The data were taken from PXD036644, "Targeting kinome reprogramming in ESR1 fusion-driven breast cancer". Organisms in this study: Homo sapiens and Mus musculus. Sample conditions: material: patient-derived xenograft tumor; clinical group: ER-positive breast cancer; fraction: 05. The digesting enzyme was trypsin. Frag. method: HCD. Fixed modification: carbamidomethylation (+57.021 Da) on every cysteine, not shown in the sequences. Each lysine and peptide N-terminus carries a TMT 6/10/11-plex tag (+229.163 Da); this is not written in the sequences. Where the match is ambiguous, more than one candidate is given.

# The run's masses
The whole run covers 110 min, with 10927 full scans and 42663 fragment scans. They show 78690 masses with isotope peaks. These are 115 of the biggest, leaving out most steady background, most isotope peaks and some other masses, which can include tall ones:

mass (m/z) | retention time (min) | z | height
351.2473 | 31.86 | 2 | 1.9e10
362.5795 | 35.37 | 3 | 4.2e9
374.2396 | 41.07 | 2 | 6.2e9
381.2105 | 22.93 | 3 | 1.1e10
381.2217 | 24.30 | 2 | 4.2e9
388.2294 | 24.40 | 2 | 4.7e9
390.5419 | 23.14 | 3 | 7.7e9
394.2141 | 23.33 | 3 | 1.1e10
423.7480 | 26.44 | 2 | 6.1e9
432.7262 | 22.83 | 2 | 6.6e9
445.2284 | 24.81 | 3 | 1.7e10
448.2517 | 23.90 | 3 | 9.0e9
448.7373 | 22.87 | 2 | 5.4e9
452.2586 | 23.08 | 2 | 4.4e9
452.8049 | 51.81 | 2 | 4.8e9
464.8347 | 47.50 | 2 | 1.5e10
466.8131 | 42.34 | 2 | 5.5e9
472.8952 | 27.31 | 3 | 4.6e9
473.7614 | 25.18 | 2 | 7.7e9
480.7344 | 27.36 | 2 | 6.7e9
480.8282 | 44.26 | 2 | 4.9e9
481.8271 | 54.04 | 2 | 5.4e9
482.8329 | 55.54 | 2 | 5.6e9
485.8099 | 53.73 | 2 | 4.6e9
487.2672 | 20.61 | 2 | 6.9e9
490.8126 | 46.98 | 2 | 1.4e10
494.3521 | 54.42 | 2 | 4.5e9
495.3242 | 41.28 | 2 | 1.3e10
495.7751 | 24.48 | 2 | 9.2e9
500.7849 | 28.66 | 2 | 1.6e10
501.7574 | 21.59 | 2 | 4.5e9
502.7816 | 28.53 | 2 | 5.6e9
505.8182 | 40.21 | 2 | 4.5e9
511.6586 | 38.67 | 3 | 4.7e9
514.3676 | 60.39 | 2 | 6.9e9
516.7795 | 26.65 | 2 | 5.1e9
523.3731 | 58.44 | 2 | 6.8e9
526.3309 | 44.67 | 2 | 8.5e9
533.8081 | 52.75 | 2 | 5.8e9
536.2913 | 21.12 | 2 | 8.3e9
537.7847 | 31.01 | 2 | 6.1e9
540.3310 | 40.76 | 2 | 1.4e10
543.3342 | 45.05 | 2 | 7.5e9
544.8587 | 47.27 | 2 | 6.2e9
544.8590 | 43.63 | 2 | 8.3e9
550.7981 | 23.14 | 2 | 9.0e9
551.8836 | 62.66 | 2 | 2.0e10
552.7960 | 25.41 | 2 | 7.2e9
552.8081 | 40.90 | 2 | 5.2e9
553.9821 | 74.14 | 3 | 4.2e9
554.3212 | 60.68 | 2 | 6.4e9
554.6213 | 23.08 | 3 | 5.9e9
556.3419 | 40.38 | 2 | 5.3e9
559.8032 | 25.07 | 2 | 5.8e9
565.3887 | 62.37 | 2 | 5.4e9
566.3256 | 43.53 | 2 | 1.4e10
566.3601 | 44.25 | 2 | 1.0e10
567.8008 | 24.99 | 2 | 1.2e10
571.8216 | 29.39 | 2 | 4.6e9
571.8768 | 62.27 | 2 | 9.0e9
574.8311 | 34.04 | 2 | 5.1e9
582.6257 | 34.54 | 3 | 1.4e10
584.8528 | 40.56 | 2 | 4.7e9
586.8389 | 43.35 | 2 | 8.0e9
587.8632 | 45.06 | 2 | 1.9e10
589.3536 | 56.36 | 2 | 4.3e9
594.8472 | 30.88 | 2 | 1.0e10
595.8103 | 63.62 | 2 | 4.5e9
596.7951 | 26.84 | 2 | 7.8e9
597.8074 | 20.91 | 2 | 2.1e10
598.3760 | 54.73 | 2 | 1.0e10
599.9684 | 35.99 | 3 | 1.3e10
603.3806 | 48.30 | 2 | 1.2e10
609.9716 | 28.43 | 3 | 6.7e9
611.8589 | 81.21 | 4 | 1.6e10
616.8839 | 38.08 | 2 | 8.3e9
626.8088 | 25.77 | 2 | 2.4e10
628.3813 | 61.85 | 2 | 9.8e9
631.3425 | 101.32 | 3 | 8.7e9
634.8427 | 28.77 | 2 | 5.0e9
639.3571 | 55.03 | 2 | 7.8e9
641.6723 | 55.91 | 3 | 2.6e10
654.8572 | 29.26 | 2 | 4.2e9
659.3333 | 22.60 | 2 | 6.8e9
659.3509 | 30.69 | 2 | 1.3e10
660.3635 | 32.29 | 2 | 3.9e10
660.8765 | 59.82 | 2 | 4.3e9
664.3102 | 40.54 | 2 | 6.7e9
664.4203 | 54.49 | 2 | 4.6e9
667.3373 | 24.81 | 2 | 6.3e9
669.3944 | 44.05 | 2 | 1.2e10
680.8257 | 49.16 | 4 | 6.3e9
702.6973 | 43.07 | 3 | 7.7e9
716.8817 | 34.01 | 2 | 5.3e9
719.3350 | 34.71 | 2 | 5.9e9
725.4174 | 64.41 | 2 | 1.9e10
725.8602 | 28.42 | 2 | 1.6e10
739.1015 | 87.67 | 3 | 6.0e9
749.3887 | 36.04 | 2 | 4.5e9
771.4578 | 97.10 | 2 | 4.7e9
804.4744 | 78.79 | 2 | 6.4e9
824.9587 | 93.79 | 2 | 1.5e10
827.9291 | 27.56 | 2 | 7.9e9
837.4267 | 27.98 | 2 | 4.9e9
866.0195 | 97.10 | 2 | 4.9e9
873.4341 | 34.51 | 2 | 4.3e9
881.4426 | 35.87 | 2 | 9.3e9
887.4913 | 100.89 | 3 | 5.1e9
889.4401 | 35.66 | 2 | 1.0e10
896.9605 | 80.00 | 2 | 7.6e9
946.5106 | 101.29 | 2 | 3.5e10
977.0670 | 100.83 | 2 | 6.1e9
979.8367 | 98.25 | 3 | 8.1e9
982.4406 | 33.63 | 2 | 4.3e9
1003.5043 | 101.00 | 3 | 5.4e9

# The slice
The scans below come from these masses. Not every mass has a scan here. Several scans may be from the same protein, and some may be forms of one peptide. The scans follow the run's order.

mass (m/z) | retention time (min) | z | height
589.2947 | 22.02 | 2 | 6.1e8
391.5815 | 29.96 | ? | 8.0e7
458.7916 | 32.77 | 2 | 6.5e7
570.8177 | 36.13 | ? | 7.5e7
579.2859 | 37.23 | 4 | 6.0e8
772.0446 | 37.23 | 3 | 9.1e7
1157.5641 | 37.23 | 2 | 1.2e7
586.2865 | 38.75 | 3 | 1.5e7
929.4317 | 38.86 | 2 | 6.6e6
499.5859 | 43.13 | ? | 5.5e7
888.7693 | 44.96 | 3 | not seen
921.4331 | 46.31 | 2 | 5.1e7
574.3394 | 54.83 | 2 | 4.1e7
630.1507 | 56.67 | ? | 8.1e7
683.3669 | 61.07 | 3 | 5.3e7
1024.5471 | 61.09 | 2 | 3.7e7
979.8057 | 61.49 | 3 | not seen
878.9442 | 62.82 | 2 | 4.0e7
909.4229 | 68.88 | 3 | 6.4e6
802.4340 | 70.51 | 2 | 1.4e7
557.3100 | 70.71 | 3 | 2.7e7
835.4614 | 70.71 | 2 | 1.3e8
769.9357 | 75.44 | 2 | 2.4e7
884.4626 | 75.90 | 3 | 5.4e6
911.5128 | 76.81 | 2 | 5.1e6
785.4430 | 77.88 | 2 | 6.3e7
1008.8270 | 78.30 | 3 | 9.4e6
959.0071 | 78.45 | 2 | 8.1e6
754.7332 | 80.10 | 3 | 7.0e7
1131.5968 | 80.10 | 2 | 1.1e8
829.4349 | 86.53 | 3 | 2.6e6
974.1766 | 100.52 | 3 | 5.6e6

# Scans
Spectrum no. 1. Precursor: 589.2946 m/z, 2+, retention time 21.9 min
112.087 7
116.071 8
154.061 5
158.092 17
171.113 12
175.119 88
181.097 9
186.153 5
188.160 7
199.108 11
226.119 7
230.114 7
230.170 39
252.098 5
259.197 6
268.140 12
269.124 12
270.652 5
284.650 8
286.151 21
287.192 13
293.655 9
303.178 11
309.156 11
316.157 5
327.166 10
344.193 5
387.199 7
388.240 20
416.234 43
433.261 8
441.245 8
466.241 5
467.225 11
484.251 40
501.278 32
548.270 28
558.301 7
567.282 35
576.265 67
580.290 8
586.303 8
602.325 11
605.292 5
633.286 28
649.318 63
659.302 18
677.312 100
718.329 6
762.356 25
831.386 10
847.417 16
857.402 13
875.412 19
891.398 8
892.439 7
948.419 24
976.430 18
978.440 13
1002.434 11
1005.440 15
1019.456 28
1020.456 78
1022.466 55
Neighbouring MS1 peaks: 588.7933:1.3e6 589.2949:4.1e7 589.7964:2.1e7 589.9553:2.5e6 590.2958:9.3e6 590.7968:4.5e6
Assigned peaks:
- 175.119: y1 +R
- 303.178: y2 +Q
- 501.278: y4 +PT
- 602.325: y5 +T
- 762.356: y6 +C
- 891.398: y7 +E
- 287.192: b1 +G
- 416.234: b2 +E
- 576.265: b3 +C
- 677.312: b4 +T
- 875.412: b6 +PT
- 158.092: y1-NH3
- 286.151: y2-NH3
- 387.199: y3-NH3
- 484.251: y4-NH3
- 659.302: b4-H2O
- 857.402: b6-H2O
- 259.197: a1
- 388.240: a2
- 548.270: a3
- 649.318: a4
- 847.417: a6
- 580.290: prec-H2O 2+
- 171.113: TP-CO internal
- 181.097: TP-H2O internal
- 199.108: TP internal
- 230.114: TQ internal
- 309.156: PTQ-H2O internal
- 327.166: PTQ internal
- 112.087: immonium R-NH3
- 230.170: cleaved tag
Possible sequences:
#1 GECTPTQR	high, 99%

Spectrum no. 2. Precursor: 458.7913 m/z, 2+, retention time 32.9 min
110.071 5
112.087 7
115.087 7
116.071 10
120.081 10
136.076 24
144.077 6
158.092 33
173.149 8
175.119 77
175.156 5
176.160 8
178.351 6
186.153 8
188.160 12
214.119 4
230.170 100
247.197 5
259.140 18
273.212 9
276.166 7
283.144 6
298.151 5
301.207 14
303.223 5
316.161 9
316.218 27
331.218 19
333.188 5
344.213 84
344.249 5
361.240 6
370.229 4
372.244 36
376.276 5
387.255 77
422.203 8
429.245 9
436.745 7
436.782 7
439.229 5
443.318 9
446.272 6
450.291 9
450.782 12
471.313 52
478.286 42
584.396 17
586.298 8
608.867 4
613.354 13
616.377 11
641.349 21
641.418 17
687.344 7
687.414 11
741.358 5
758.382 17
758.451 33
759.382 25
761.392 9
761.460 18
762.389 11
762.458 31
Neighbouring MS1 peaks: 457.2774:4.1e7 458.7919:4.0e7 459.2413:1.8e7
Assigned peaks:
- 175.119: y1 +R
- 276.166: y2 +T
- 333.188: y3 +G
- 446.272: y4 +L
- 616.377: y6 +AV
- 301.207: b1 +A
- 372.244: b2 +A
- 471.313: b3 +V
- 584.396: b4 +L
- 641.418: b5 +G
- 158.092: y1-NH3
- 259.140: y2-NH3
- 316.161: y3-NH3
- 429.245: y4-NH3
- 273.212: a1
- 344.249: a2
- 443.318: a3
- 112.087: immonium R-NH3
- 230.170: cleaved tag
Possible sequences:
#1 AAVLGTR	fairly high, 90%
#2 AAVIGTR	very low, 5%

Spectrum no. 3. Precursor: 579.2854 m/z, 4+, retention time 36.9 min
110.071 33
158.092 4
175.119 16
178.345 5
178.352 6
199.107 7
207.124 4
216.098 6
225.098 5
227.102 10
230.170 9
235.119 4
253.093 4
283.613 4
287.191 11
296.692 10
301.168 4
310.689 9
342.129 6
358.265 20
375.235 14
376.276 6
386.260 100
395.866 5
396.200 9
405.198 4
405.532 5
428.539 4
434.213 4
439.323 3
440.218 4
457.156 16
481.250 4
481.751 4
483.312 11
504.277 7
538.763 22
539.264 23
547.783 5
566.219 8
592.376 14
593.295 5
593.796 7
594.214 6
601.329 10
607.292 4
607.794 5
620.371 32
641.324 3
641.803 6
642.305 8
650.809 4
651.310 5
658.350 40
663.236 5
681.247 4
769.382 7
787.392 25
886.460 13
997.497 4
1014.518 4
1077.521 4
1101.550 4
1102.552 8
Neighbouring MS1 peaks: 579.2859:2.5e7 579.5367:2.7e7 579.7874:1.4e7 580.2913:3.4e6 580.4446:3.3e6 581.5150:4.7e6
Assigned peaks:
- 175.119: y1 +R
- 375.235: y3 +SL
- 504.277: y4 +E
- 601.329: y5 +P
- 301.168: y5 2+
- 658.350: y6 +G
- 787.392: y7 +E
- 886.460: y8 +V
- 1014.518: y9 +Q
- 1101.550: y10 +S
- 287.191: b1 +G
- 386.260: b2 +V
- 483.312: b3 +P
- 620.371: b4 +H
- 310.689: b4 2+
- 481.250: b7 2+ +PED
- 538.763: b8 2+ +D
- 607.292: b9 2+ +H
- 405.198: b9 3+
- 650.809: b10 2+ +S
- 434.213: b10 3+
- 158.092: y1-NH3
- 641.324: y6-NH3
- 769.382: y7-H2O
- 997.497: y9-NH3
- 641.803: b10-H2O 2+
- 358.265: a2
- 592.376: a4
- 199.107: PE-CO internal
- 207.124: PH-CO internal
- 216.098: SQ internal
- 225.098: HS internal
- 227.102: PE internal
- 235.119: PH internal
- 253.093: DH internal
- 342.129: PED internal
- 457.156: PEDD internal
- 594.214: PEDDH internal
- 681.247: PEDDHS internal
- 110.071: immonium H
- 230.170: cleaved tag
- 405.532: b9 3+ iso1
- 481.751: b7 2+ iso1
- 539.264: b8 2+ iso1
- 607.794: b9 2+ iso1
- 642.305: b10-H2O 2+ iso1
- 651.310: b10 2+ iso1
Possible sequences:
#1 GVPHPEDDHSQVEGPESLR	high, 99%

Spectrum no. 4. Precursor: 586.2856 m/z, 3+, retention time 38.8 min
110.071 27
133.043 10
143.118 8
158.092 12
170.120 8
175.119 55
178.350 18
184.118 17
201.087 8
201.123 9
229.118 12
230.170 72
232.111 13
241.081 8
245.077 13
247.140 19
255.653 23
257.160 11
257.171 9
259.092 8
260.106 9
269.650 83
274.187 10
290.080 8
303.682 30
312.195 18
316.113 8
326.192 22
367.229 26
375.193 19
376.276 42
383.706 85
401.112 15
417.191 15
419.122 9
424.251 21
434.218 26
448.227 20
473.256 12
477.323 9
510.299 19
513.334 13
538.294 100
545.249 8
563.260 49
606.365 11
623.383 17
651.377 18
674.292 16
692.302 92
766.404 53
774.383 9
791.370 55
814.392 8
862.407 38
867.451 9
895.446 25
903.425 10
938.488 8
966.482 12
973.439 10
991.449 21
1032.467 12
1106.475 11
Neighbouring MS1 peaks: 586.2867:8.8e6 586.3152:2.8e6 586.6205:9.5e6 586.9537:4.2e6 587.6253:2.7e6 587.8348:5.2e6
Assigned peaks:
- 175.119: y1 +R
- 274.187: y2 +V
- 434.218: y3 +C
- 563.260: y4 +E
- 692.302: y5 +E
- 791.370: y6 +V
- 862.407: y7 +A
- 991.449: y8 +E
- 1106.475: y9 +D
- 367.229: b1 +H
- 184.118: b1 2+
- 424.251: b2 +G
- 538.294: b3 +N
- 269.650: b3 2+
- 651.377: b4 +L
- 326.192: b4 2+
- 766.404: b5 +D
- 383.706: b5 2+
- 895.446: b6 +E
- 448.227: b6 2+
- 966.482: b7 +A
- 158.092: y1-NH3
- 257.160: y2-NH3
- 417.191: y3-NH3
- 545.249: y4-H2O
- 674.292: y5-H2O
- 973.439: y8-H2O
- 375.193: b5-NH3 2+
- 510.299: a3
- 623.383: a4
- 867.451: a6
- 938.488: a7
- 201.087: EA internal
- 201.123: LD-CO internal
- 229.118: LD internal
- 232.111: CV-CO internal
- 241.081: EE-H2O internal
- 245.077: DE internal
- 259.092: EE internal
- 260.106: CV internal
- 290.080: EC internal
- 316.113: DEA internal
- 401.112: EEC-H2O internal
- 419.122: EEC internal
- 110.071: immonium H
- 133.043: immonium C(cam)
- 230.170: cleaved tag
Possible sequences:
#1 HGNLDEAVEECVR	high, 99%

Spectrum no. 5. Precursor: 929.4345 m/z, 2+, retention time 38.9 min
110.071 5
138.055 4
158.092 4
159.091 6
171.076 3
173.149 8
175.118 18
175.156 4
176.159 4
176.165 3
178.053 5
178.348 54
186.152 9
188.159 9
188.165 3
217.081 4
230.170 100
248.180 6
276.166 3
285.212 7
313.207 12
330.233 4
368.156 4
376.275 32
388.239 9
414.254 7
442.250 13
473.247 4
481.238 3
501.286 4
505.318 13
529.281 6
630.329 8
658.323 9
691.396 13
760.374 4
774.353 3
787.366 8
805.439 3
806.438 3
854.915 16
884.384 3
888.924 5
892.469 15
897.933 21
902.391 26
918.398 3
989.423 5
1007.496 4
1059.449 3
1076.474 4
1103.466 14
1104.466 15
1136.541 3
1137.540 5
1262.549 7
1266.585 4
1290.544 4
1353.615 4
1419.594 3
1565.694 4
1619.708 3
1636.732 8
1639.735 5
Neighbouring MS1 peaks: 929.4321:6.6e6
Assigned peaks:
- 376.275: y1 +K
- 505.318: y2 +E
- 691.396: y3 +W
- 805.439: y4 +N
- 892.469: y5 +S
- 1007.496: y6 +D
- 1136.541: y7 +E
- 442.250: b2-CH4SO
- 529.281: b3-CH4SO
- 658.323: b4-CH4SO
- 787.366: b5-CH4SO
- 902.391: b6-CH4SO
- 989.423: b7-CH4SO
- 1103.466: b8-CH4SO
- 159.091: immonium W
- 230.170: cleaved tag
- 806.438: y4 iso1
- 1104.466: b8-CH4SO iso1
Possible sequences:
#1 M(ox)ESEEDSNWEK	fairly high, 90%

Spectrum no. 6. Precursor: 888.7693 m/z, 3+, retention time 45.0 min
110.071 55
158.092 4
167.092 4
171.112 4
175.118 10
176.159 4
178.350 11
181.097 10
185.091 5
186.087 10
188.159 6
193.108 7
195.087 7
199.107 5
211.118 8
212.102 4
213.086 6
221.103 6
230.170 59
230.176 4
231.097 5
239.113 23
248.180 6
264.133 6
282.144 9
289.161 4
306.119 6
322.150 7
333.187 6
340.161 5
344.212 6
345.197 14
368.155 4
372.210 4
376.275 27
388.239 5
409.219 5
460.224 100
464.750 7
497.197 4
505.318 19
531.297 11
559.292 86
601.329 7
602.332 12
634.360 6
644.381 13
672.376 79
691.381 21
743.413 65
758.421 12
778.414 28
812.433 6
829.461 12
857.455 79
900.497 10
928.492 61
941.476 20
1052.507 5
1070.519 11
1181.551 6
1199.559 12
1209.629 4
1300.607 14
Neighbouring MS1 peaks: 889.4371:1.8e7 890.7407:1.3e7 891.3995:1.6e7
Assigned peaks:
- 376.275: y1 +K
- 505.318: y2 +E
- 634.360: y3 +E
- 691.381: y4 +G
- 778.414: y5 +S
- 941.476: y6 +Y
- 1070.519: y7 +E
- 1199.559: y8 +E
- 1300.607: y9 +T
- 345.197: b1 +D
- 460.224: b2 +D
- 559.292: b3 +V
- 672.376: b4 +I
- 743.413: b5 +A
- 857.455: b6 +N
- 928.492: b7 +A
- 1052.507: y7-H2O
- 1181.551: y8-H2O
- 1209.629: b10-H2O
- 531.297: a3
- 644.381: a4
- 829.461: a6
- 900.497: a7
- 158.092: AN-CO internal
- 171.112: PT-CO internal
- 181.097: PT-H2O internal
- 186.087: AN internal
- 199.107: PT internal
- 211.118: TH-CO internal
- 213.086: TE-H2O internal
- 221.103: TH-H2O internal
- 231.097: TE internal
- 239.113: TH internal
- 322.150: TTH-H2O internal
- 340.161: TTH internal
- 368.155: HTE internal
- 497.197: HTEE internal
- 110.071: immonium H
- 230.170: cleaved tag
Possible sequences:
#1 DDVIANAPTTHTEEYSGEEK	high, 99%

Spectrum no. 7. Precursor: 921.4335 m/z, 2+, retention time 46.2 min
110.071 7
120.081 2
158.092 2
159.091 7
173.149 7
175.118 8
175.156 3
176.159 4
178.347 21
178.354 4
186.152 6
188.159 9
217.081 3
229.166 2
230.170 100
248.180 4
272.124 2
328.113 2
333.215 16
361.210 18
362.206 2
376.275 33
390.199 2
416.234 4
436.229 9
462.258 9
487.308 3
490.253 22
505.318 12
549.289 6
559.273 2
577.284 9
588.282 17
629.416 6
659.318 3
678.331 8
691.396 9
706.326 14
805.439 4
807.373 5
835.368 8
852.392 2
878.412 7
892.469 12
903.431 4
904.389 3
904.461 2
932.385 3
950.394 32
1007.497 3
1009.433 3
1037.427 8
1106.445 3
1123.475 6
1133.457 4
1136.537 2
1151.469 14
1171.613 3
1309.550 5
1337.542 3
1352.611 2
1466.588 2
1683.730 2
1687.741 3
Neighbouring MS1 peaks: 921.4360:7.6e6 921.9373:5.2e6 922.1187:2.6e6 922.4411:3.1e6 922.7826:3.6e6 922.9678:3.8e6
Relative to scan 5, this peptide measures about 16.00 Da lighter. Shared peaks include scan 5's y1, y2, y3, y4, y5, y6 and y7.
Assigned peaks:
- 376.275: y1 +K
- 505.318: y2 +E
- 691.396: y3 +W
- 805.439: y4 +N
- 892.469: y5 +S
- 1007.497: y6 +D
- 1136.537: y7 +E
- 1352.611: y9 +SE
- 361.210: b1 +M
- 490.253: b2 +E
- 577.284: b3 +S
- 706.326: b4 +E
- 835.368: b5 +E
- 950.394: b6 +D
- 1037.427: b7 +S
- 1151.469: b8 +N
- 1337.542: b9 +W
- 1466.588: b10 +E
- 487.308: y2-H2O
- 559.273: b3-H2O
- 932.385: b6-H2O
- 1133.457: b8-H2O
- 333.215: a1
- 462.258: a2
- 549.289: a3
- 678.331: a4
- 807.373: a5
- 1009.433: a7
- 1123.475: a8
- 1309.550: a9
- 217.081: ES internal
- 159.091: immonium W
- 230.170: cleaved tag
Possible sequences:
#1 MESEEDSNWEK	high, 99%

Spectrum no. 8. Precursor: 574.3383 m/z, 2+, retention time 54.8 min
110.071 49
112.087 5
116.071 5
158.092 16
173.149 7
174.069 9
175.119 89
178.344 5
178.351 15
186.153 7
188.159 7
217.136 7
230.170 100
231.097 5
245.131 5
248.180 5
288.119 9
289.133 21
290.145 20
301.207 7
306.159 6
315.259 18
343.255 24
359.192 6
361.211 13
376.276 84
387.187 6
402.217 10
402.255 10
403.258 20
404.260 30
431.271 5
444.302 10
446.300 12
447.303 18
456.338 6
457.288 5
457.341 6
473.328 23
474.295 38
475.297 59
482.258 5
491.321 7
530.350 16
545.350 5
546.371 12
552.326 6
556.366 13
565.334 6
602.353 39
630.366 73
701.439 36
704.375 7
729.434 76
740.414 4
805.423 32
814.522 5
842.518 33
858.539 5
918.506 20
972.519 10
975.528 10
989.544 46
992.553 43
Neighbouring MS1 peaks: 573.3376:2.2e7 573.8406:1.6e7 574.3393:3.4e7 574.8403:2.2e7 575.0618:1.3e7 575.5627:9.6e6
Assigned peaks:
- 175.119: y1 +R
- 306.159: y2 +M
- 704.375: y6
- 805.423: y7 +T
- 343.255: b1 +L
- 444.302: b2 +T
- 630.366: b4 +EG
- 729.434: b5 +V
- 842.518: b6 +L
- 158.092: y1-NH3
- 289.133: y2-NH3
- 402.217: y3-NH3
- 315.259: a1
- 545.350: a3
- 701.439: a5
- 814.522: a6
- 565.334: prec-H2O 2+
- 288.119: TEG internal
- 387.187: TEGV internal
- 112.087: immonium R-NH3
- 230.170: cleaved tag
Possible sequences:
#1 LTEGVLMR	high, 98%

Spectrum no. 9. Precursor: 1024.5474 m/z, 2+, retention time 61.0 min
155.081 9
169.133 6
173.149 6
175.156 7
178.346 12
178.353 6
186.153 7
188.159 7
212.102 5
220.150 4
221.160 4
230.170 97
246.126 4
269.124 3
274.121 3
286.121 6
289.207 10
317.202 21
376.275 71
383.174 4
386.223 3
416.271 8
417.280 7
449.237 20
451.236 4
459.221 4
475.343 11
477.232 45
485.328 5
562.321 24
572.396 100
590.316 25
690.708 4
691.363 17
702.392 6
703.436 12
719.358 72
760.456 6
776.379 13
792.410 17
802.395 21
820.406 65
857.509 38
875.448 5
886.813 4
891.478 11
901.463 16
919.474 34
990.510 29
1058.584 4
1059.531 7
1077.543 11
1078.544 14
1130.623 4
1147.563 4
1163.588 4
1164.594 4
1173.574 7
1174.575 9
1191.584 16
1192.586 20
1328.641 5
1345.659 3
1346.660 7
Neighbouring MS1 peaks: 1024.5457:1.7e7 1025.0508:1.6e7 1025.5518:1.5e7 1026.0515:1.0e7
Assigned peaks:
- 376.275: y1 +K
- 475.343: y2 +V
- 572.396: y3 +P
- 703.436: y4 +M
- 760.456: y5 +G
- 857.509: y6 +P
- 1058.584: y8 +SN
- 317.202: b1 +S
- 477.232: b2 +C
- 590.316: b3 +L
- 719.358: b4 +E
- 820.406: b5 +T
- 919.474: b6 +V
- 990.510: b7 +A
- 1077.543: b8 +S
- 1191.584: b9 +N
- 1345.659: b11 +PG
- 459.221: b2-H2O
- 802.395: b5-H2O
- 901.463: b6-H2O
- 1059.531: b8-H2O
- 1173.574: b9-H2O
- 1328.641: b11-NH3
- 289.207: a1
- 449.237: a2
- 562.321: a3
- 691.363: a4
- 792.410: a5
- 891.478: a6
- 1163.588: a9
- 155.081: PG internal
- 212.102: NP internal
- 246.126: CL-CO internal
- 269.124: NPG internal
- 274.121: CL internal
- 286.121: PGM internal
- 383.174: PGMP internal
- 230.170: cleaved tag
- 1078.544: b8 iso1
- 1164.594: a9 iso1
- 1174.575: b9-H2O iso1
- 1192.586: b9 iso1
Possible sequences:
#1 SCLETVASNPGMPVK	high, 99%

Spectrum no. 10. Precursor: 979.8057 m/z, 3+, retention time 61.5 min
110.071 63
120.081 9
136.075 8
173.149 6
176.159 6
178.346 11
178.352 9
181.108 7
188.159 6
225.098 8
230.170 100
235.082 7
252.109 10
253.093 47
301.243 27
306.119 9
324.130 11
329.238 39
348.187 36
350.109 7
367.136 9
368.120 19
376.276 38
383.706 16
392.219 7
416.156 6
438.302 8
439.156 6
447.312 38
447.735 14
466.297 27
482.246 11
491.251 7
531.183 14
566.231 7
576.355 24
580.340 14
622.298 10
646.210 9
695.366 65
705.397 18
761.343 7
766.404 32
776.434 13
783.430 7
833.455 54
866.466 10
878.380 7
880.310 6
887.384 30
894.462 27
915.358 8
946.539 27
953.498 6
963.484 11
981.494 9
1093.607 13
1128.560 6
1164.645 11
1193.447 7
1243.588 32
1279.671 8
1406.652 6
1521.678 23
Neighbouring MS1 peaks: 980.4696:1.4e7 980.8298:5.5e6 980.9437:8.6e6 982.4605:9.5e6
Assigned peaks:
- 376.276: y1 +K
- 447.312: y2 +A
- 576.355: y3 +E
- 705.397: y4 +E
- 776.434: y5 +A
- 833.455: y6 +G
- 946.539: y7 +L
- 1093.607: y8 +F
- 1164.645: y9 +A
- 1279.671: y10 +D
- 329.238: b1 +V
- 466.297: b2 +H
- 580.340: b3 +N
- 695.366: b4 +D
- 348.187: b4 2+
- 766.404: b5 +A
- 383.706: b5 2+
- 894.462: b6 +Q
- 447.735: b6 2+
- 981.494: b7 +S
- 491.251: b7 2+
- 1128.560: b8 +F
- 1243.588: b9 +D
- 622.298: b9 2+
- 1406.652: b10 +Y
- 1521.678: b11 +D
- 761.343: b11 2+
- 887.384: b13 2+ +HD
- 963.484: b7-H2O
- 482.246: b7-H2O 2+
- 878.380: b13-H2O 2+
- 301.243: a1
- 438.302: a2
- 866.466: a6
- 953.498: a7
- 225.098: DH-CO internal
- 252.109: HN internal
- 253.093: DH internal
- 324.130: HDA internal
- 367.136: HND internal
- 368.120: DHD internal
- 416.156: YDH internal
- 439.156: DHDA internal
- 531.183: DYDH internal
- 110.071: immonium H
- 120.081: immonium F
- 136.075: immonium Y
- 230.170: cleaved tag
Possible sequences:
#1 VHNDAQSFDYDHDAFLGAEEAK	high, 99%

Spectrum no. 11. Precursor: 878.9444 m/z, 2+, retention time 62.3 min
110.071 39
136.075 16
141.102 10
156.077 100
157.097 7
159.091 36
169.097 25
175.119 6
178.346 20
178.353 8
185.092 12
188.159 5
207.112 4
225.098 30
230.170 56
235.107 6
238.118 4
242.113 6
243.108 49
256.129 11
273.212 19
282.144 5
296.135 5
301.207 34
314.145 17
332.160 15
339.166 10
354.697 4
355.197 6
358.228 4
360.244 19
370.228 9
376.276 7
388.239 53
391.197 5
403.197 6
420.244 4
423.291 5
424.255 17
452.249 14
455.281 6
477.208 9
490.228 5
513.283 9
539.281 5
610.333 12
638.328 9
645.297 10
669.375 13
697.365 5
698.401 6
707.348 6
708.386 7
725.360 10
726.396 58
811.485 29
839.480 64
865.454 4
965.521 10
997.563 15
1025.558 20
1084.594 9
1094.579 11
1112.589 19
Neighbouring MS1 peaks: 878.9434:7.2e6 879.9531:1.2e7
Assigned peaks:
- 156.077: y1 +H
- 243.108: y2 +S
- 314.145: y3 +A
- 477.208: y4 +Y
- 645.297: y6 +PA
- 301.207: b1 +A
- 388.239: b2 +S
- 669.375: b5 +PPS
- 726.396: b6 +G
- 839.480: b7 +L
- 1025.558: b8 +W
- 1112.589: b9 +S
- 225.098: y2-H2O
- 296.135: y3-H2O
- 370.228: b2-H2O
- 708.386: b6-H2O
- 1094.579: b9-H2O
- 273.212: a1
- 360.244: a2
- 698.401: a6
- 811.485: a7
- 997.563: a8
- 1084.594: a9
- 141.102: PA-CO internal
- 157.097: SP-CO internal
- 169.097: PA internal
- 185.092: SP internal
- 207.112: AY-CO internal
- 235.107: AY internal
- 238.118: SPA-H2O internal
- 242.113: PSG internal
- 256.129: SPA internal
- 282.144: SPP internal
- 332.160: PAY internal
- 339.166: PPSG internal
- 355.197: PSGL internal
- 403.197: PAYA internal
- 452.249: PPSGL internal
- 490.228: PAYAS internal
- 638.328: PPSGLW internal
- 110.071: immonium H
- 136.075: immonium Y
- 159.091: immonium W
- 230.170: cleaved tag
Possible sequences:
#1 ASPPSGLWSPAYASH	high, 99%

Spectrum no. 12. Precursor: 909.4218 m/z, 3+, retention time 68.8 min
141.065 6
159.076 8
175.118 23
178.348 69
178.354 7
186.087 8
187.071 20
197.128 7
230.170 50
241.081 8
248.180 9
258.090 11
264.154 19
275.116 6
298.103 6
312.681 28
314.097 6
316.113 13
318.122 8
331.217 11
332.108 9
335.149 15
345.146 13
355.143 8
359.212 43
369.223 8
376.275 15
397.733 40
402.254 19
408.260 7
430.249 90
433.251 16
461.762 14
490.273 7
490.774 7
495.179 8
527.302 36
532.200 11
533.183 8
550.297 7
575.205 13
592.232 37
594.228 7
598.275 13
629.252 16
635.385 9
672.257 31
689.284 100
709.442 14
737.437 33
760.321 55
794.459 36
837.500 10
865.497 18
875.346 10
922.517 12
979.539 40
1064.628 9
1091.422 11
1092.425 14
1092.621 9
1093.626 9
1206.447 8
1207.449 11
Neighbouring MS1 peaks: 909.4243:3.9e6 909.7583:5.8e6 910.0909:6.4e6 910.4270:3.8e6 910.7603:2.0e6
Assigned peaks:
- 175.118: y1 +R
- 335.149: y2 +C
- 495.179: y3 +C
- 592.232: y4 +P
- 689.284: y5 +P
- 345.146: y5 2+
- 760.321: y6 +A
- 875.346: y7 +D
- 1091.422: y9 +SE
- 1206.447: y10 +D
- 359.212: b1 +E
- 430.249: b2 +A
- 527.302: b3 +P
- 737.437: b5 +PL
- 794.459: b6 +G
- 865.497: b7 +A
- 922.517: b8 +G
- 979.539: b9 +G
- 1092.621: b10 +L
- 318.122: y2-NH3
- 575.205: y4-NH3
- 672.257: y5-NH3
- 331.217: a1
- 402.254: a2
- 709.442: a5
- 837.500: a7
- 1064.628: a10
- 159.076: GE-CO internal
- 186.087: GAG internal
- 187.071: GE internal
- 258.090: PC internal
- 298.103: GEE-H2O internal
- 314.097: DSE-H2O internal
- 316.113: GEE internal
- 332.108: DSE internal
- 355.143: PPC internal
- 230.170: cleaved tag
- 1092.425: y9 iso1
- 1093.626: b10 iso1
- 1207.449: y10 iso1
Possible sequences:
#1 EAPPLGAGGLGEELDSEDAPPCCR	high, 99%

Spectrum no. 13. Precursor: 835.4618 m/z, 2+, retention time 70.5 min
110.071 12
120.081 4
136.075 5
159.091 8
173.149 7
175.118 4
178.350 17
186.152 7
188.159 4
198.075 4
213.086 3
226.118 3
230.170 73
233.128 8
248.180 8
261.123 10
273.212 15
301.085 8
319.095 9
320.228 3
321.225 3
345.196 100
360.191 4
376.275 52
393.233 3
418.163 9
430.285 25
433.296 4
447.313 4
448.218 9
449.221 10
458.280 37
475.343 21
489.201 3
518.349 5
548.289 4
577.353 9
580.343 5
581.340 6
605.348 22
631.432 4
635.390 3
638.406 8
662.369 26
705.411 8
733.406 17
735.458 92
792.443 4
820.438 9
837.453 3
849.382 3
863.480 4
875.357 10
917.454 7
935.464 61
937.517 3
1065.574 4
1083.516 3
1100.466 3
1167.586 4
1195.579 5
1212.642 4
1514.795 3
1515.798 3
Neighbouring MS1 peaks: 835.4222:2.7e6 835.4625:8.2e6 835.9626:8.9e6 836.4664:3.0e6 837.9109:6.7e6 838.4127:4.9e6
Assigned peaks:
- 376.275: y1 +K
- 475.343: y2 +V
- 638.406: y3 +Y
- 735.458: y4 +P
- 937.517: y6 +SD
- 1065.574: y8 +GA
- 1212.642: y9 +F
- 345.196: b1 +D
- 458.280: b2 +I
- 605.348: b3 +F
- 662.369: b4 +G
- 733.406: b5 +A
- 820.438: b6 +S
- 935.464: b7 +D
- 1195.579: b9 +PY
- 917.454: b7-H2O
- 430.285: a2
- 577.353: a3
- 705.411: a5
- 792.443: a6
- 1167.586: a9
- 213.086: DP internal
- 233.128: PY-CO internal
- 261.123: PY internal
- 360.191: PYV internal
- 120.081: immonium F
- 136.075: immonium Y
- 230.170: cleaved tag
Possible sequences:
#1 DIFGASDPYVK	high, 99%

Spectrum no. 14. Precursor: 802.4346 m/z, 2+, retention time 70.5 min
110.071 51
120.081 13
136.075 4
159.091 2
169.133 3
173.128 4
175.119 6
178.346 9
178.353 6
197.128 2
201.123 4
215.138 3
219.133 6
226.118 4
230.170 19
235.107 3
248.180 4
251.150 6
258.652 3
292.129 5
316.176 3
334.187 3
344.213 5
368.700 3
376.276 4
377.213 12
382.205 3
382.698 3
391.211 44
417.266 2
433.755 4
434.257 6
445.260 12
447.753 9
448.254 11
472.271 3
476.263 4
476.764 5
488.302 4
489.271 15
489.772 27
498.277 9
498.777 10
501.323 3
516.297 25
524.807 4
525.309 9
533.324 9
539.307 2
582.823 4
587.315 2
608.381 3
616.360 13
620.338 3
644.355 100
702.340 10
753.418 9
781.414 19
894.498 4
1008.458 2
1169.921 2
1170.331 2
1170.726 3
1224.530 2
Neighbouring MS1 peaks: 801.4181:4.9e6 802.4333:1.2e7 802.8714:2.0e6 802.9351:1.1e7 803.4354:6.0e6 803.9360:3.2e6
Assigned peaks:
- 219.133: y2 +SL
- 344.213: b1 +N
- 445.260: b2 +T
- 516.297: b3 +A
- 644.355: b4 +Q
- 781.414: b5 +H
- 894.498: b6 +L
- 447.753: b6 2+
- 498.277: b7 2+ +T
- 201.123: y2-H2O
- 489.271: b7-H2O 2+
- 417.266: a2
- 488.302: a3
- 616.360: a4
- 753.418: a5
- 197.128: LT-H2O internal
- 215.138: LT internal
- 235.107: FS internal
- 251.150: HL internal
- 292.129: SGF internal
- 110.071: immonium H
- 120.081: immonium F
- 230.170: cleaved tag
- 498.777: b7 2+ iso1
Possible sequences:
#1 NTAQHLTVSGFSL	high, 99%

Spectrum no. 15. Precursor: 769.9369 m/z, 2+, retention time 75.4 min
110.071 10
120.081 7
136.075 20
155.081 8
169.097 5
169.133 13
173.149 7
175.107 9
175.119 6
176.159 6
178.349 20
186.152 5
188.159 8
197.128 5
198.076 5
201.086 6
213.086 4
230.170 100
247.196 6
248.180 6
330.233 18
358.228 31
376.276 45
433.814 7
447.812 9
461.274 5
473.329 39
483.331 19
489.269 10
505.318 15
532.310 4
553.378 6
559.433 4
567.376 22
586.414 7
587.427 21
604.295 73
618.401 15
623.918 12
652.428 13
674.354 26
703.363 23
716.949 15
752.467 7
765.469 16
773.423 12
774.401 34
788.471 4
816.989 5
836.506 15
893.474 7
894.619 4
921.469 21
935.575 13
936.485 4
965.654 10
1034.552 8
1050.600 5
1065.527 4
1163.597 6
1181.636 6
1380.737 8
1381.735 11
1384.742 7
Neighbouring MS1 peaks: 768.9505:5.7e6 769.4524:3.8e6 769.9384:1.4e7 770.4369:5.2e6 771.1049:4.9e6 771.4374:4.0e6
Assigned peaks:
- 376.276: y1 +K
- 505.318: y2 +E
- 618.401: y3 +L
- 765.469: y4 +F
- 836.506: y5 +A
- 935.575: y6 +V
- 1050.600: y7 +D
- 1181.636: y8 +M
- 358.228: b1 +Q
- 489.269: b2 +M
- 604.295: b3 +D
- 703.363: b4 +V
- 774.401: b5 +A
- 921.469: b6 +F
- 1034.552: b7 +L
- 1163.597: b8 +E
- 330.233: a1
- 461.274: a2
- 893.474: a6
- 120.081: immonium F
- 230.170: cleaved tag
Possible sequences:
#1 QMDVAFLEK	high, 99%

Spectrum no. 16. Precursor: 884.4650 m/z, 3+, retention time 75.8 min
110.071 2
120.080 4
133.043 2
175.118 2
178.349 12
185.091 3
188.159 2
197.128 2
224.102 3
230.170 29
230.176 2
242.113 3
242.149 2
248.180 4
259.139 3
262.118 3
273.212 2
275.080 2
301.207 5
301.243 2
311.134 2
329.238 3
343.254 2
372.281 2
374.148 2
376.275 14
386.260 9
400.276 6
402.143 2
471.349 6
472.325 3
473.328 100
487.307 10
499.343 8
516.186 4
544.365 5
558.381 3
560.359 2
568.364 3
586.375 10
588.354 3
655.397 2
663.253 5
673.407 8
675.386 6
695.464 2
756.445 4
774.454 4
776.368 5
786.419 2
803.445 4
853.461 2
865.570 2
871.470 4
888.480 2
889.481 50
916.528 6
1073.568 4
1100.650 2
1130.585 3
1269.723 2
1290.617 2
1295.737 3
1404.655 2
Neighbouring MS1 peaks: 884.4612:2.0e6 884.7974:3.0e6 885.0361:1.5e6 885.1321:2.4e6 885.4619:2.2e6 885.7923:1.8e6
Assigned peaks:
- 376.275: y1 +K
- 473.328: y2 +P
- 588.354: y3 +D
- 675.386: y4 +S
- 803.445: y5 +Q
- 916.528: y6 +L
- 1100.650: y8 +AI
- 301.207: b1 +A
- 400.276: b2 +V
- 487.307: b3 +S
- 586.375: b4 +V
- 673.407: b5 +S
- 774.454: b6 +T
- 889.481: b7 +D
- 1073.568: b9 +PS
- 1130.585: b10 +G
- 1290.617: b11 +C
- 1404.655: b12 +N
- 786.419: y5-NH3
- 568.364: b4-H2O
- 655.397: b5-H2O
- 756.445: b6-H2O
- 871.470: b7-H2O
- 273.212: a1
- 372.281: a2
- 558.381: a4
- 185.091: PS internal
- 224.102: PSG-H2O internal
- 242.113: PSG internal
- 242.149: LQ internal
- 262.118: NF internal
- 275.080: CN internal
- 402.143: PSGC internal
- 516.186: PSGCN internal
- 663.253: PSGCNF internal
- 120.080: immonium F
- 133.043: immonium C(cam)
- 230.170: cleaved tag
Possible sequences:
#1 AVSVSTDPSGCNFAILQSDPK	high, 99%

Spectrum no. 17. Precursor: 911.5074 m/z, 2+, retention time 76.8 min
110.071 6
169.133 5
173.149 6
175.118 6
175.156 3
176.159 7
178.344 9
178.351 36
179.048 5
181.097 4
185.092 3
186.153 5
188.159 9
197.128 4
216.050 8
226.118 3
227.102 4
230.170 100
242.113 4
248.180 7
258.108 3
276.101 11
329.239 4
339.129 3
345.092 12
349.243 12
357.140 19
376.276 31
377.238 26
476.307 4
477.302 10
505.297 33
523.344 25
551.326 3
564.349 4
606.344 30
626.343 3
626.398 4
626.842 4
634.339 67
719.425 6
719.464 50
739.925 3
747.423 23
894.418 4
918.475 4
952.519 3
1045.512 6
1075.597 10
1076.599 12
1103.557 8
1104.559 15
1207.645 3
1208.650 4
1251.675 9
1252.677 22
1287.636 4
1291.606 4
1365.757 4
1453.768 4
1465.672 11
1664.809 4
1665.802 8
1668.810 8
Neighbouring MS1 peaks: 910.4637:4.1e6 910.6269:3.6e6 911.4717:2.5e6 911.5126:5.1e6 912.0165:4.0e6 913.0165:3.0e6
Assigned peaks:
- 376.276: y1 +K
- 523.344: y2 +F
- 719.464: y4 +PV
- 1075.597: y8
- 377.238: b1 +F
- 505.297: b2 +Q
- 634.339: b3 +E
- 747.423: b4 +L
- 1103.557: b8
- 349.243: a1
- 477.302: a2
- 606.344: a3
- 719.425: a4
- 169.133: PV-CO internal
- 197.128: PV internal
- 242.113: PGS internal
- 258.108: QE internal
- 357.140: PGSD internal
- 230.170: cleaved tag
- 1076.599: y8 iso1
Possible sequences:
#1 FQELPGSDPVFK	high, 99%

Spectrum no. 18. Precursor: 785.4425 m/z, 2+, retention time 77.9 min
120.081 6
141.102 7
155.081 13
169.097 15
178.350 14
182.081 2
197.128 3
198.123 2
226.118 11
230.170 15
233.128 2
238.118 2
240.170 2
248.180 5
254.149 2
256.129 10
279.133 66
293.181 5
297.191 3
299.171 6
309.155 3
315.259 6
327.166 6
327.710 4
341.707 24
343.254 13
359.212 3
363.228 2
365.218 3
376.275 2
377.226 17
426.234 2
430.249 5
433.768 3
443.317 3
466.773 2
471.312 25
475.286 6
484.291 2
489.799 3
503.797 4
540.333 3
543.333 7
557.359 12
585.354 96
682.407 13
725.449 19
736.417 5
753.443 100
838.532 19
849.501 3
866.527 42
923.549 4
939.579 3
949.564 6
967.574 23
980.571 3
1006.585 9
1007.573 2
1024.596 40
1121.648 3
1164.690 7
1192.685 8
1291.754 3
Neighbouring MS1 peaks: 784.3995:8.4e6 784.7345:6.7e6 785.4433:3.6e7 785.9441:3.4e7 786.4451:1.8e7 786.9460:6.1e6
Assigned peaks:
- 182.081: y1 +Y
- 279.133: y2 +P
- 343.254: b1 +L
- 471.312: b2 +Q
- 585.354: b3 +N
- 682.407: b4 +P
- 753.443: b5 +A
- 866.527: b6 +I
- 967.574: b7 +T
- 1024.596: b8 +G
- 1121.648: b9 +P
- 1192.685: b10 +A
- 1291.754: b11 +V
- 736.417: b5-NH3
- 849.501: b6-NH3
- 949.564: b7-H2O
- 1006.585: b8-H2O
- 1007.573: b8-NH3
- 315.259: a1
- 443.317: a2
- 557.359: a3
- 725.449: a5
- 838.532: a6
- 939.579: a7
- 1164.690: a10
- 141.102: PA-CO internal
- 155.081: GP internal
- 169.097: PA internal
- 197.128: VP internal
- 226.118: GPA internal
- 238.118: TGP-H2O internal
- 256.129: TGP internal
- 327.166: TGPA internal
- 365.218: PAVP internal
- 230.170: cleaved tag
Possible sequences:
#1 LQNPAITGPAVPY	high, 99%

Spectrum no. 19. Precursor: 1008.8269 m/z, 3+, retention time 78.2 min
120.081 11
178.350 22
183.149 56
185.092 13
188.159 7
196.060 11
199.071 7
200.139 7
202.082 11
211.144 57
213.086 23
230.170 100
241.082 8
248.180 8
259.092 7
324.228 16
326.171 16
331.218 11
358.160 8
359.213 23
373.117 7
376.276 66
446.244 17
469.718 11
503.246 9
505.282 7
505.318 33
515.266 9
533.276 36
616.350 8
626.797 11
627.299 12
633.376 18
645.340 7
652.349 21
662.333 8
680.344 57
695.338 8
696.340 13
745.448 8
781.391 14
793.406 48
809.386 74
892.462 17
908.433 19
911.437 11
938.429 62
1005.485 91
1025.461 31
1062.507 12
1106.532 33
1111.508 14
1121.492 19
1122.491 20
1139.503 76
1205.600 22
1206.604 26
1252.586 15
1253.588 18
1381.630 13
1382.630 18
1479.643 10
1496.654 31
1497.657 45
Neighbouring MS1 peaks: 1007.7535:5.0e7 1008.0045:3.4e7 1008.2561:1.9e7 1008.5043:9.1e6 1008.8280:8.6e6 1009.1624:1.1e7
Assigned peaks:
- 376.276: y1 +K
- 505.318: y2 +E
- 633.376: y3 +Q
- 793.406: y4 +C
- 908.433: y5 +D
- 1005.485: y6 +P
- 503.246: y6 2+
- 1106.532: y7 +T
- 1205.600: y8 +V
- 359.213: b1 +E
- 446.244: b2 +S
- 533.276: b3 +S
- 680.344: b4 +F
- 809.386: b5 +E
- 938.429: b6 +E
- 1025.461: b7 +S
- 1139.503: b8 +N
- 1252.586: b9 +I
- 1381.630: b10 +E
- 1496.654: b11 +D
- 616.350: y3-NH3
- 515.266: b3-H2O
- 662.333: b4-H2O
- 1121.492: b8-H2O
- 1479.643: b11-NH3
- 331.218: a1
- 505.282: a3
- 652.349: a4
- 781.391: a5
- 1111.508: a8
- 183.149: PL-CO internal
- 185.092: DP-CO internal
- 202.082: SN internal
- 211.144: PL internal
- 213.086: DP internal
- 241.082: EE-H2O internal
- 259.092: EE internal
- 324.228: PLI internal
- 326.171: DPL internal
- 358.160: IED internal
- 373.117: PDC internal
- 120.081: immonium F
- 230.170: cleaved tag
- 1122.491: b8-H2O iso1
- 1206.604: y8 iso1
- 1253.588: b9 iso1
- 1382.630: b10 iso1
- 1497.657: b11 iso1
Possible sequences:
#1 ESSFEESNIEDPLIVTPDCQEK	high, 99%

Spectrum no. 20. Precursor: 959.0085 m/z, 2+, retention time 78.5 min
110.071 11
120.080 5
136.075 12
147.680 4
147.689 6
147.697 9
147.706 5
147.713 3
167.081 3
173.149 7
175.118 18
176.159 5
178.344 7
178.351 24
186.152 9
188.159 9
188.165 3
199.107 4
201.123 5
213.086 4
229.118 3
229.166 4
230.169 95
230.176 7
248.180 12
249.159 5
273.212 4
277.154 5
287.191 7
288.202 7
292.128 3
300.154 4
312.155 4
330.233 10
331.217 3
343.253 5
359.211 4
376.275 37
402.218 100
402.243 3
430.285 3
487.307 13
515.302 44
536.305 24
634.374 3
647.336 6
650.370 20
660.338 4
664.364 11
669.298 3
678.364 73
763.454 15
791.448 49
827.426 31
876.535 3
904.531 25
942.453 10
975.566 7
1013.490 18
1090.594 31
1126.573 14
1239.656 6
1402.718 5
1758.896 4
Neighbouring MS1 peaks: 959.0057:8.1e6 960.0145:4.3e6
Assigned peaks:
- 376.275: y1 +K
- 536.305: y2 +C
- 664.364: y3 +Q
- 827.426: y4 +Y
- 942.453: y5 +D
- 1013.490: y6 +A
- 1126.573: y7 +L
- 1239.656: y8 +L
- 1402.718: y9 +Y
- 287.191: b1 +G
- 402.218: b2 +D
- 515.302: b3 +I
- 678.364: b4 +Y
- 791.448: b5 +L
- 904.531: b6 +L
- 975.566: b7 +A
- 1090.594: b8 +D
- 647.336: y3-NH3
- 487.307: a3
- 650.370: a4
- 763.454: a5
- 876.535: a6
- 201.123: DI-CO internal
- 229.118: DI internal
- 249.159: IY-CO internal
- 277.154: IY internal
- 292.128: YQ internal
- 300.154: LAD internal
- 136.075: immonium Y
- 230.169: cleaved tag
Possible sequences:
#1 GDIYLLADYQCK	high, 99%

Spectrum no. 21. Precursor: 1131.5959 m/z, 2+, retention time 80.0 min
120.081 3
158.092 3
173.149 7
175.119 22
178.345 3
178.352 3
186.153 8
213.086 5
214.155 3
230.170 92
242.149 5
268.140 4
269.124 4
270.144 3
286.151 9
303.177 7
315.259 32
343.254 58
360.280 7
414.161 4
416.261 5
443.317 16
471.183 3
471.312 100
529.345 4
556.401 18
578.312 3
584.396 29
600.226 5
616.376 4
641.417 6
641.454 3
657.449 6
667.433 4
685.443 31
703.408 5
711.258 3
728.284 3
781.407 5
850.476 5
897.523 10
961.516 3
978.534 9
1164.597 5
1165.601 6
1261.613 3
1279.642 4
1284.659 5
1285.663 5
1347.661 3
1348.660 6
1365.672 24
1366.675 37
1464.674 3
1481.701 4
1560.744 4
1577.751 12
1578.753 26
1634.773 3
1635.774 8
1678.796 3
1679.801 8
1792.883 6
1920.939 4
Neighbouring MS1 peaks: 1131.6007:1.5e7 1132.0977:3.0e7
Assigned peaks:
- 175.119: y1 +R
- 303.177: y2 +Q
- 416.261: y3 +I
- 529.345: y4 +L
- 616.376: y5 +S
- 703.408: y6 +S
- 850.476: y7 +F
- 978.534: y8 +Q
- 1164.597: y10 +GE
- 1365.672: y12 +SN
- 1577.751: y14 +PD
- 1678.796: y15 +T
- 343.254: b1 +L
- 471.312: b2 +Q
- 584.396: b3 +I
- 685.443: b4 +T
- 897.523: b6 +PD
- 1284.659: b10
- 158.092: y1-NH3
- 286.151: y2-NH3
- 961.516: y8-NH3
- 1261.613: y11-NH3
- 1347.661: y12-H2O
- 667.433: b4-H2O
- 315.259: a1
- 443.317: a2
- 556.401: a3
- 657.449: a4
- 213.086: PD internal
- 214.155: QI-CO internal
- 242.149: QI internal
- 414.161: PDSN internal
- 471.183: PDSNG internal
- 600.226: PDSNGE internal
- 120.081: immonium F
- 230.170: cleaved tag
- 1165.601: y10 iso1
- 1285.663: b10 iso1
- 1366.675: y12 iso1
Possible sequences:
#1 LQITPDSNGEQFSSLIQR	high, 99%

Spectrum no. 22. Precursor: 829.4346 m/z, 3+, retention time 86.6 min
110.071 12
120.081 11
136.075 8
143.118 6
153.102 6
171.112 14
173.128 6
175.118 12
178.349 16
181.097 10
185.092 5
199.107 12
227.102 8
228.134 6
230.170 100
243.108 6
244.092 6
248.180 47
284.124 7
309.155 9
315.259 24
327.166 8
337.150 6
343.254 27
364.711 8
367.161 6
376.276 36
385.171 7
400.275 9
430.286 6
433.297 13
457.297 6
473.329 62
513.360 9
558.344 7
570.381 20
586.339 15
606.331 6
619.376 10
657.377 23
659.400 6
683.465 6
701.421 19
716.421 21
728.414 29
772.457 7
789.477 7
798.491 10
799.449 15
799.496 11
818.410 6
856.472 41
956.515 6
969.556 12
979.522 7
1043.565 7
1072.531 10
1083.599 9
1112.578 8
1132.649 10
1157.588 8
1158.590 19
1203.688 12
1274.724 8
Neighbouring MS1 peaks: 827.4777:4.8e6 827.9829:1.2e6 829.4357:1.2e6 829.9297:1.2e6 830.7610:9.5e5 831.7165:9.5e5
Assigned peaks: none made
Possible sequences: no peptide assigned

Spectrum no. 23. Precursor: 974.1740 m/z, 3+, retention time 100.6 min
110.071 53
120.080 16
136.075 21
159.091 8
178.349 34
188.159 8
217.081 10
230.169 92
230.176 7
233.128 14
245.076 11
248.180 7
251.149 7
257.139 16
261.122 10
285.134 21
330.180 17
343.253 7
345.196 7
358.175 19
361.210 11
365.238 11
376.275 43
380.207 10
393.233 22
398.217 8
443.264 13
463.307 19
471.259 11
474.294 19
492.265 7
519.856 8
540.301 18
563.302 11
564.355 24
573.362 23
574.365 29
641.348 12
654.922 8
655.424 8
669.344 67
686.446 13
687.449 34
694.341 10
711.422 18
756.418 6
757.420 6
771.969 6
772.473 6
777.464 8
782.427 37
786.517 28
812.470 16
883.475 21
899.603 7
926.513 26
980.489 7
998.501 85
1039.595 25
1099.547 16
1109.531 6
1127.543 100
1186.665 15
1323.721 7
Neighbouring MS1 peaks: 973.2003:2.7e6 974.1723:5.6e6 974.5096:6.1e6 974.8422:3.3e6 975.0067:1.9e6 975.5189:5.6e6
Assigned peaks:
- 376.275: y1 +K
- 463.307: y2 +S
- 564.355: y3 +T
- 711.422: y4 +F
- 812.470: y5 +T
- 926.513: y6 +N
- 1039.595: y7 +L
- 1186.665: y8 +F
- 1323.721: y9 +H
- 393.233: b1 +Y
- 540.301: b2 +F
- 669.344: b3 +E
- 782.427: b4 +I
- 883.475: b5 +T
- 998.501: b6 +D
- 1127.543: b7 +E
- 980.489: b6-H2O
- 1109.531: b7-H2O
- 365.238: a1
- 641.348: a3
- 1099.547: a7
- 217.081: TD internal
- 233.128: PY-CO internal
- 245.076: DE internal
- 251.149: IH internal
- 257.139: HF-CO internal
- 261.122: PY internal
- 285.134: HF internal
- 358.175: PPY internal
- 398.217: IHF internal
- 471.259: PPYI internal
- 110.071: immonium H
- 120.080: immonium F
- 136.075: immonium Y
- 230.169: cleaved tag
Possible sequences:
#1 YFEITDEPPYIHFLNTFTSK	high, 99%

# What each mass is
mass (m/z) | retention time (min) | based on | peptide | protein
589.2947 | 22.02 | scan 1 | GECTPTQR | NUP210
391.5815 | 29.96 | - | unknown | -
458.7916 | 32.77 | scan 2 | AAVLGTR | PDXDC1 (or a close relative)
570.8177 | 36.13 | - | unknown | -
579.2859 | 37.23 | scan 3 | GVPHPEDDHSQVEGPESLR | PDXDC1
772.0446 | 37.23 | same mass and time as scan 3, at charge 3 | GVPHPEDDHSQVEGPESLR | PDXDC1
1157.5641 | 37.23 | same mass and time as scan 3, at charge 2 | GVPHPEDDHSQVEGPESLR | PDXDC1
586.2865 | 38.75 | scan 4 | HGNLDEAVEECVR | RNF31
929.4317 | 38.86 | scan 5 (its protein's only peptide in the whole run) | M(ox)ESEEDSNWEK | GOLPH3L (rests on one peptide)
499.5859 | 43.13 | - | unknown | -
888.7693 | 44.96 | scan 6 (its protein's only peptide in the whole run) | DDVIANAPTTHTEEYSGEEK | Prmt5 (rests on one peptide)
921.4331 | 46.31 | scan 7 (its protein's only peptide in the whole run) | MESEEDSNWEK | GOLPH3L (rests on one peptide)
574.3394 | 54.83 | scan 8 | LTEGVLMR | RNF31
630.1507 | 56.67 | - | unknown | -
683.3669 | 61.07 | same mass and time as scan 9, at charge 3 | SCLETVASNPGMPVK | MASTL
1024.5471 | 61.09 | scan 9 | SCLETVASNPGMPVK | MASTL
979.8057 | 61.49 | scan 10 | VHNDAQSFDYDHDAFLGAEEAK | CALU
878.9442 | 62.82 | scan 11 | ASPPSGLWSPAYASH | NUP210
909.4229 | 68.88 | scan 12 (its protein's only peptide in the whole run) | EAPPLGAGGLGEELDSEDAPPCCR | NFATC4 (rests on one peptide)
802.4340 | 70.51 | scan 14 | NTAQHLTVSGFSL | MASTL
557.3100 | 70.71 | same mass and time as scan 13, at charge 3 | DIFGASDPYVK | Nedd4l
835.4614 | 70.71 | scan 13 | DIFGASDPYVK | Nedd4l
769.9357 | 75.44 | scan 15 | QMDVAFLEK | PDXDC1 (or a close relative)
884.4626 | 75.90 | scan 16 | AVSVSTDPSGCNFAILQSDPK | IBTK
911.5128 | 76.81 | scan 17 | FQELPGSDPVFK | PDXDC1 (or a close relative)
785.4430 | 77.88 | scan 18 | LQNPAITGPAVPY | Nedd4l
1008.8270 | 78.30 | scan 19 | ESSFEESNIEDPLIVTPDCQEK | MASTL
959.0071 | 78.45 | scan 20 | GDIYLLADYQCK | IBTK
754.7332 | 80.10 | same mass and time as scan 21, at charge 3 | LQITPDSNGEQFSSLIQR | Nedd4l
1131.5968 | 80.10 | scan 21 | LQITPDSNGEQFSSLIQR | Nedd4l
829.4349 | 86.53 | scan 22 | unknown | -
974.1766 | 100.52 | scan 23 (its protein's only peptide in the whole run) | YFEITDEPPYIHFLNTFTSK | Coro1b (rests on one peptide)

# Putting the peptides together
- Scans 1 and 11: 2 peptides of Nuclear pore membrane glycoprotein 210 (NUP210, Q8TEM1). These scans cover residues 1590-1597 and 1873-1887 of its 1887 residues.
- Scans 2, 3, 15 and 17: 4 peptides of Pyridoxal-dependent decarboxylase domain-containing protein 1 (PDXDC1, Q6P996). These scans cover residues 215-223, 395-406, 465-471 and 770-788 of its 788 residues. 3 of the peptides could also come from a close relative.
- Scans 4 and 8: 2 peptides of E3 ubiquitin-protein ligase RNF31 (RNF31, Q96EP0). These scans cover residues 562-574 and 785-792 of its 1072 residues.
- Scans 9, 14 and 19: 3 peptides of Serine/threonine-protein kinase greatwall (MASTL, Q96GX5). These scans cover residues 270-284, 596-617 and 867-879 of its 879 residues.
- Scans 13, 18 and 21: 3 peptides of E3 ubiquitin-protein ligase NEDD4-like (Nedd4l, Q8CFI0, Mus musculus). These scans cover residues 64-74, 344-361 and 610-622 of its 1004 residues.
- Scans 16 and 20: 2 peptides of Inhibitor of Bruton tyrosine kinase (IBTK, Q9P2D0). These scans cover residues 359-370 and 512-532 of its 1353 residues.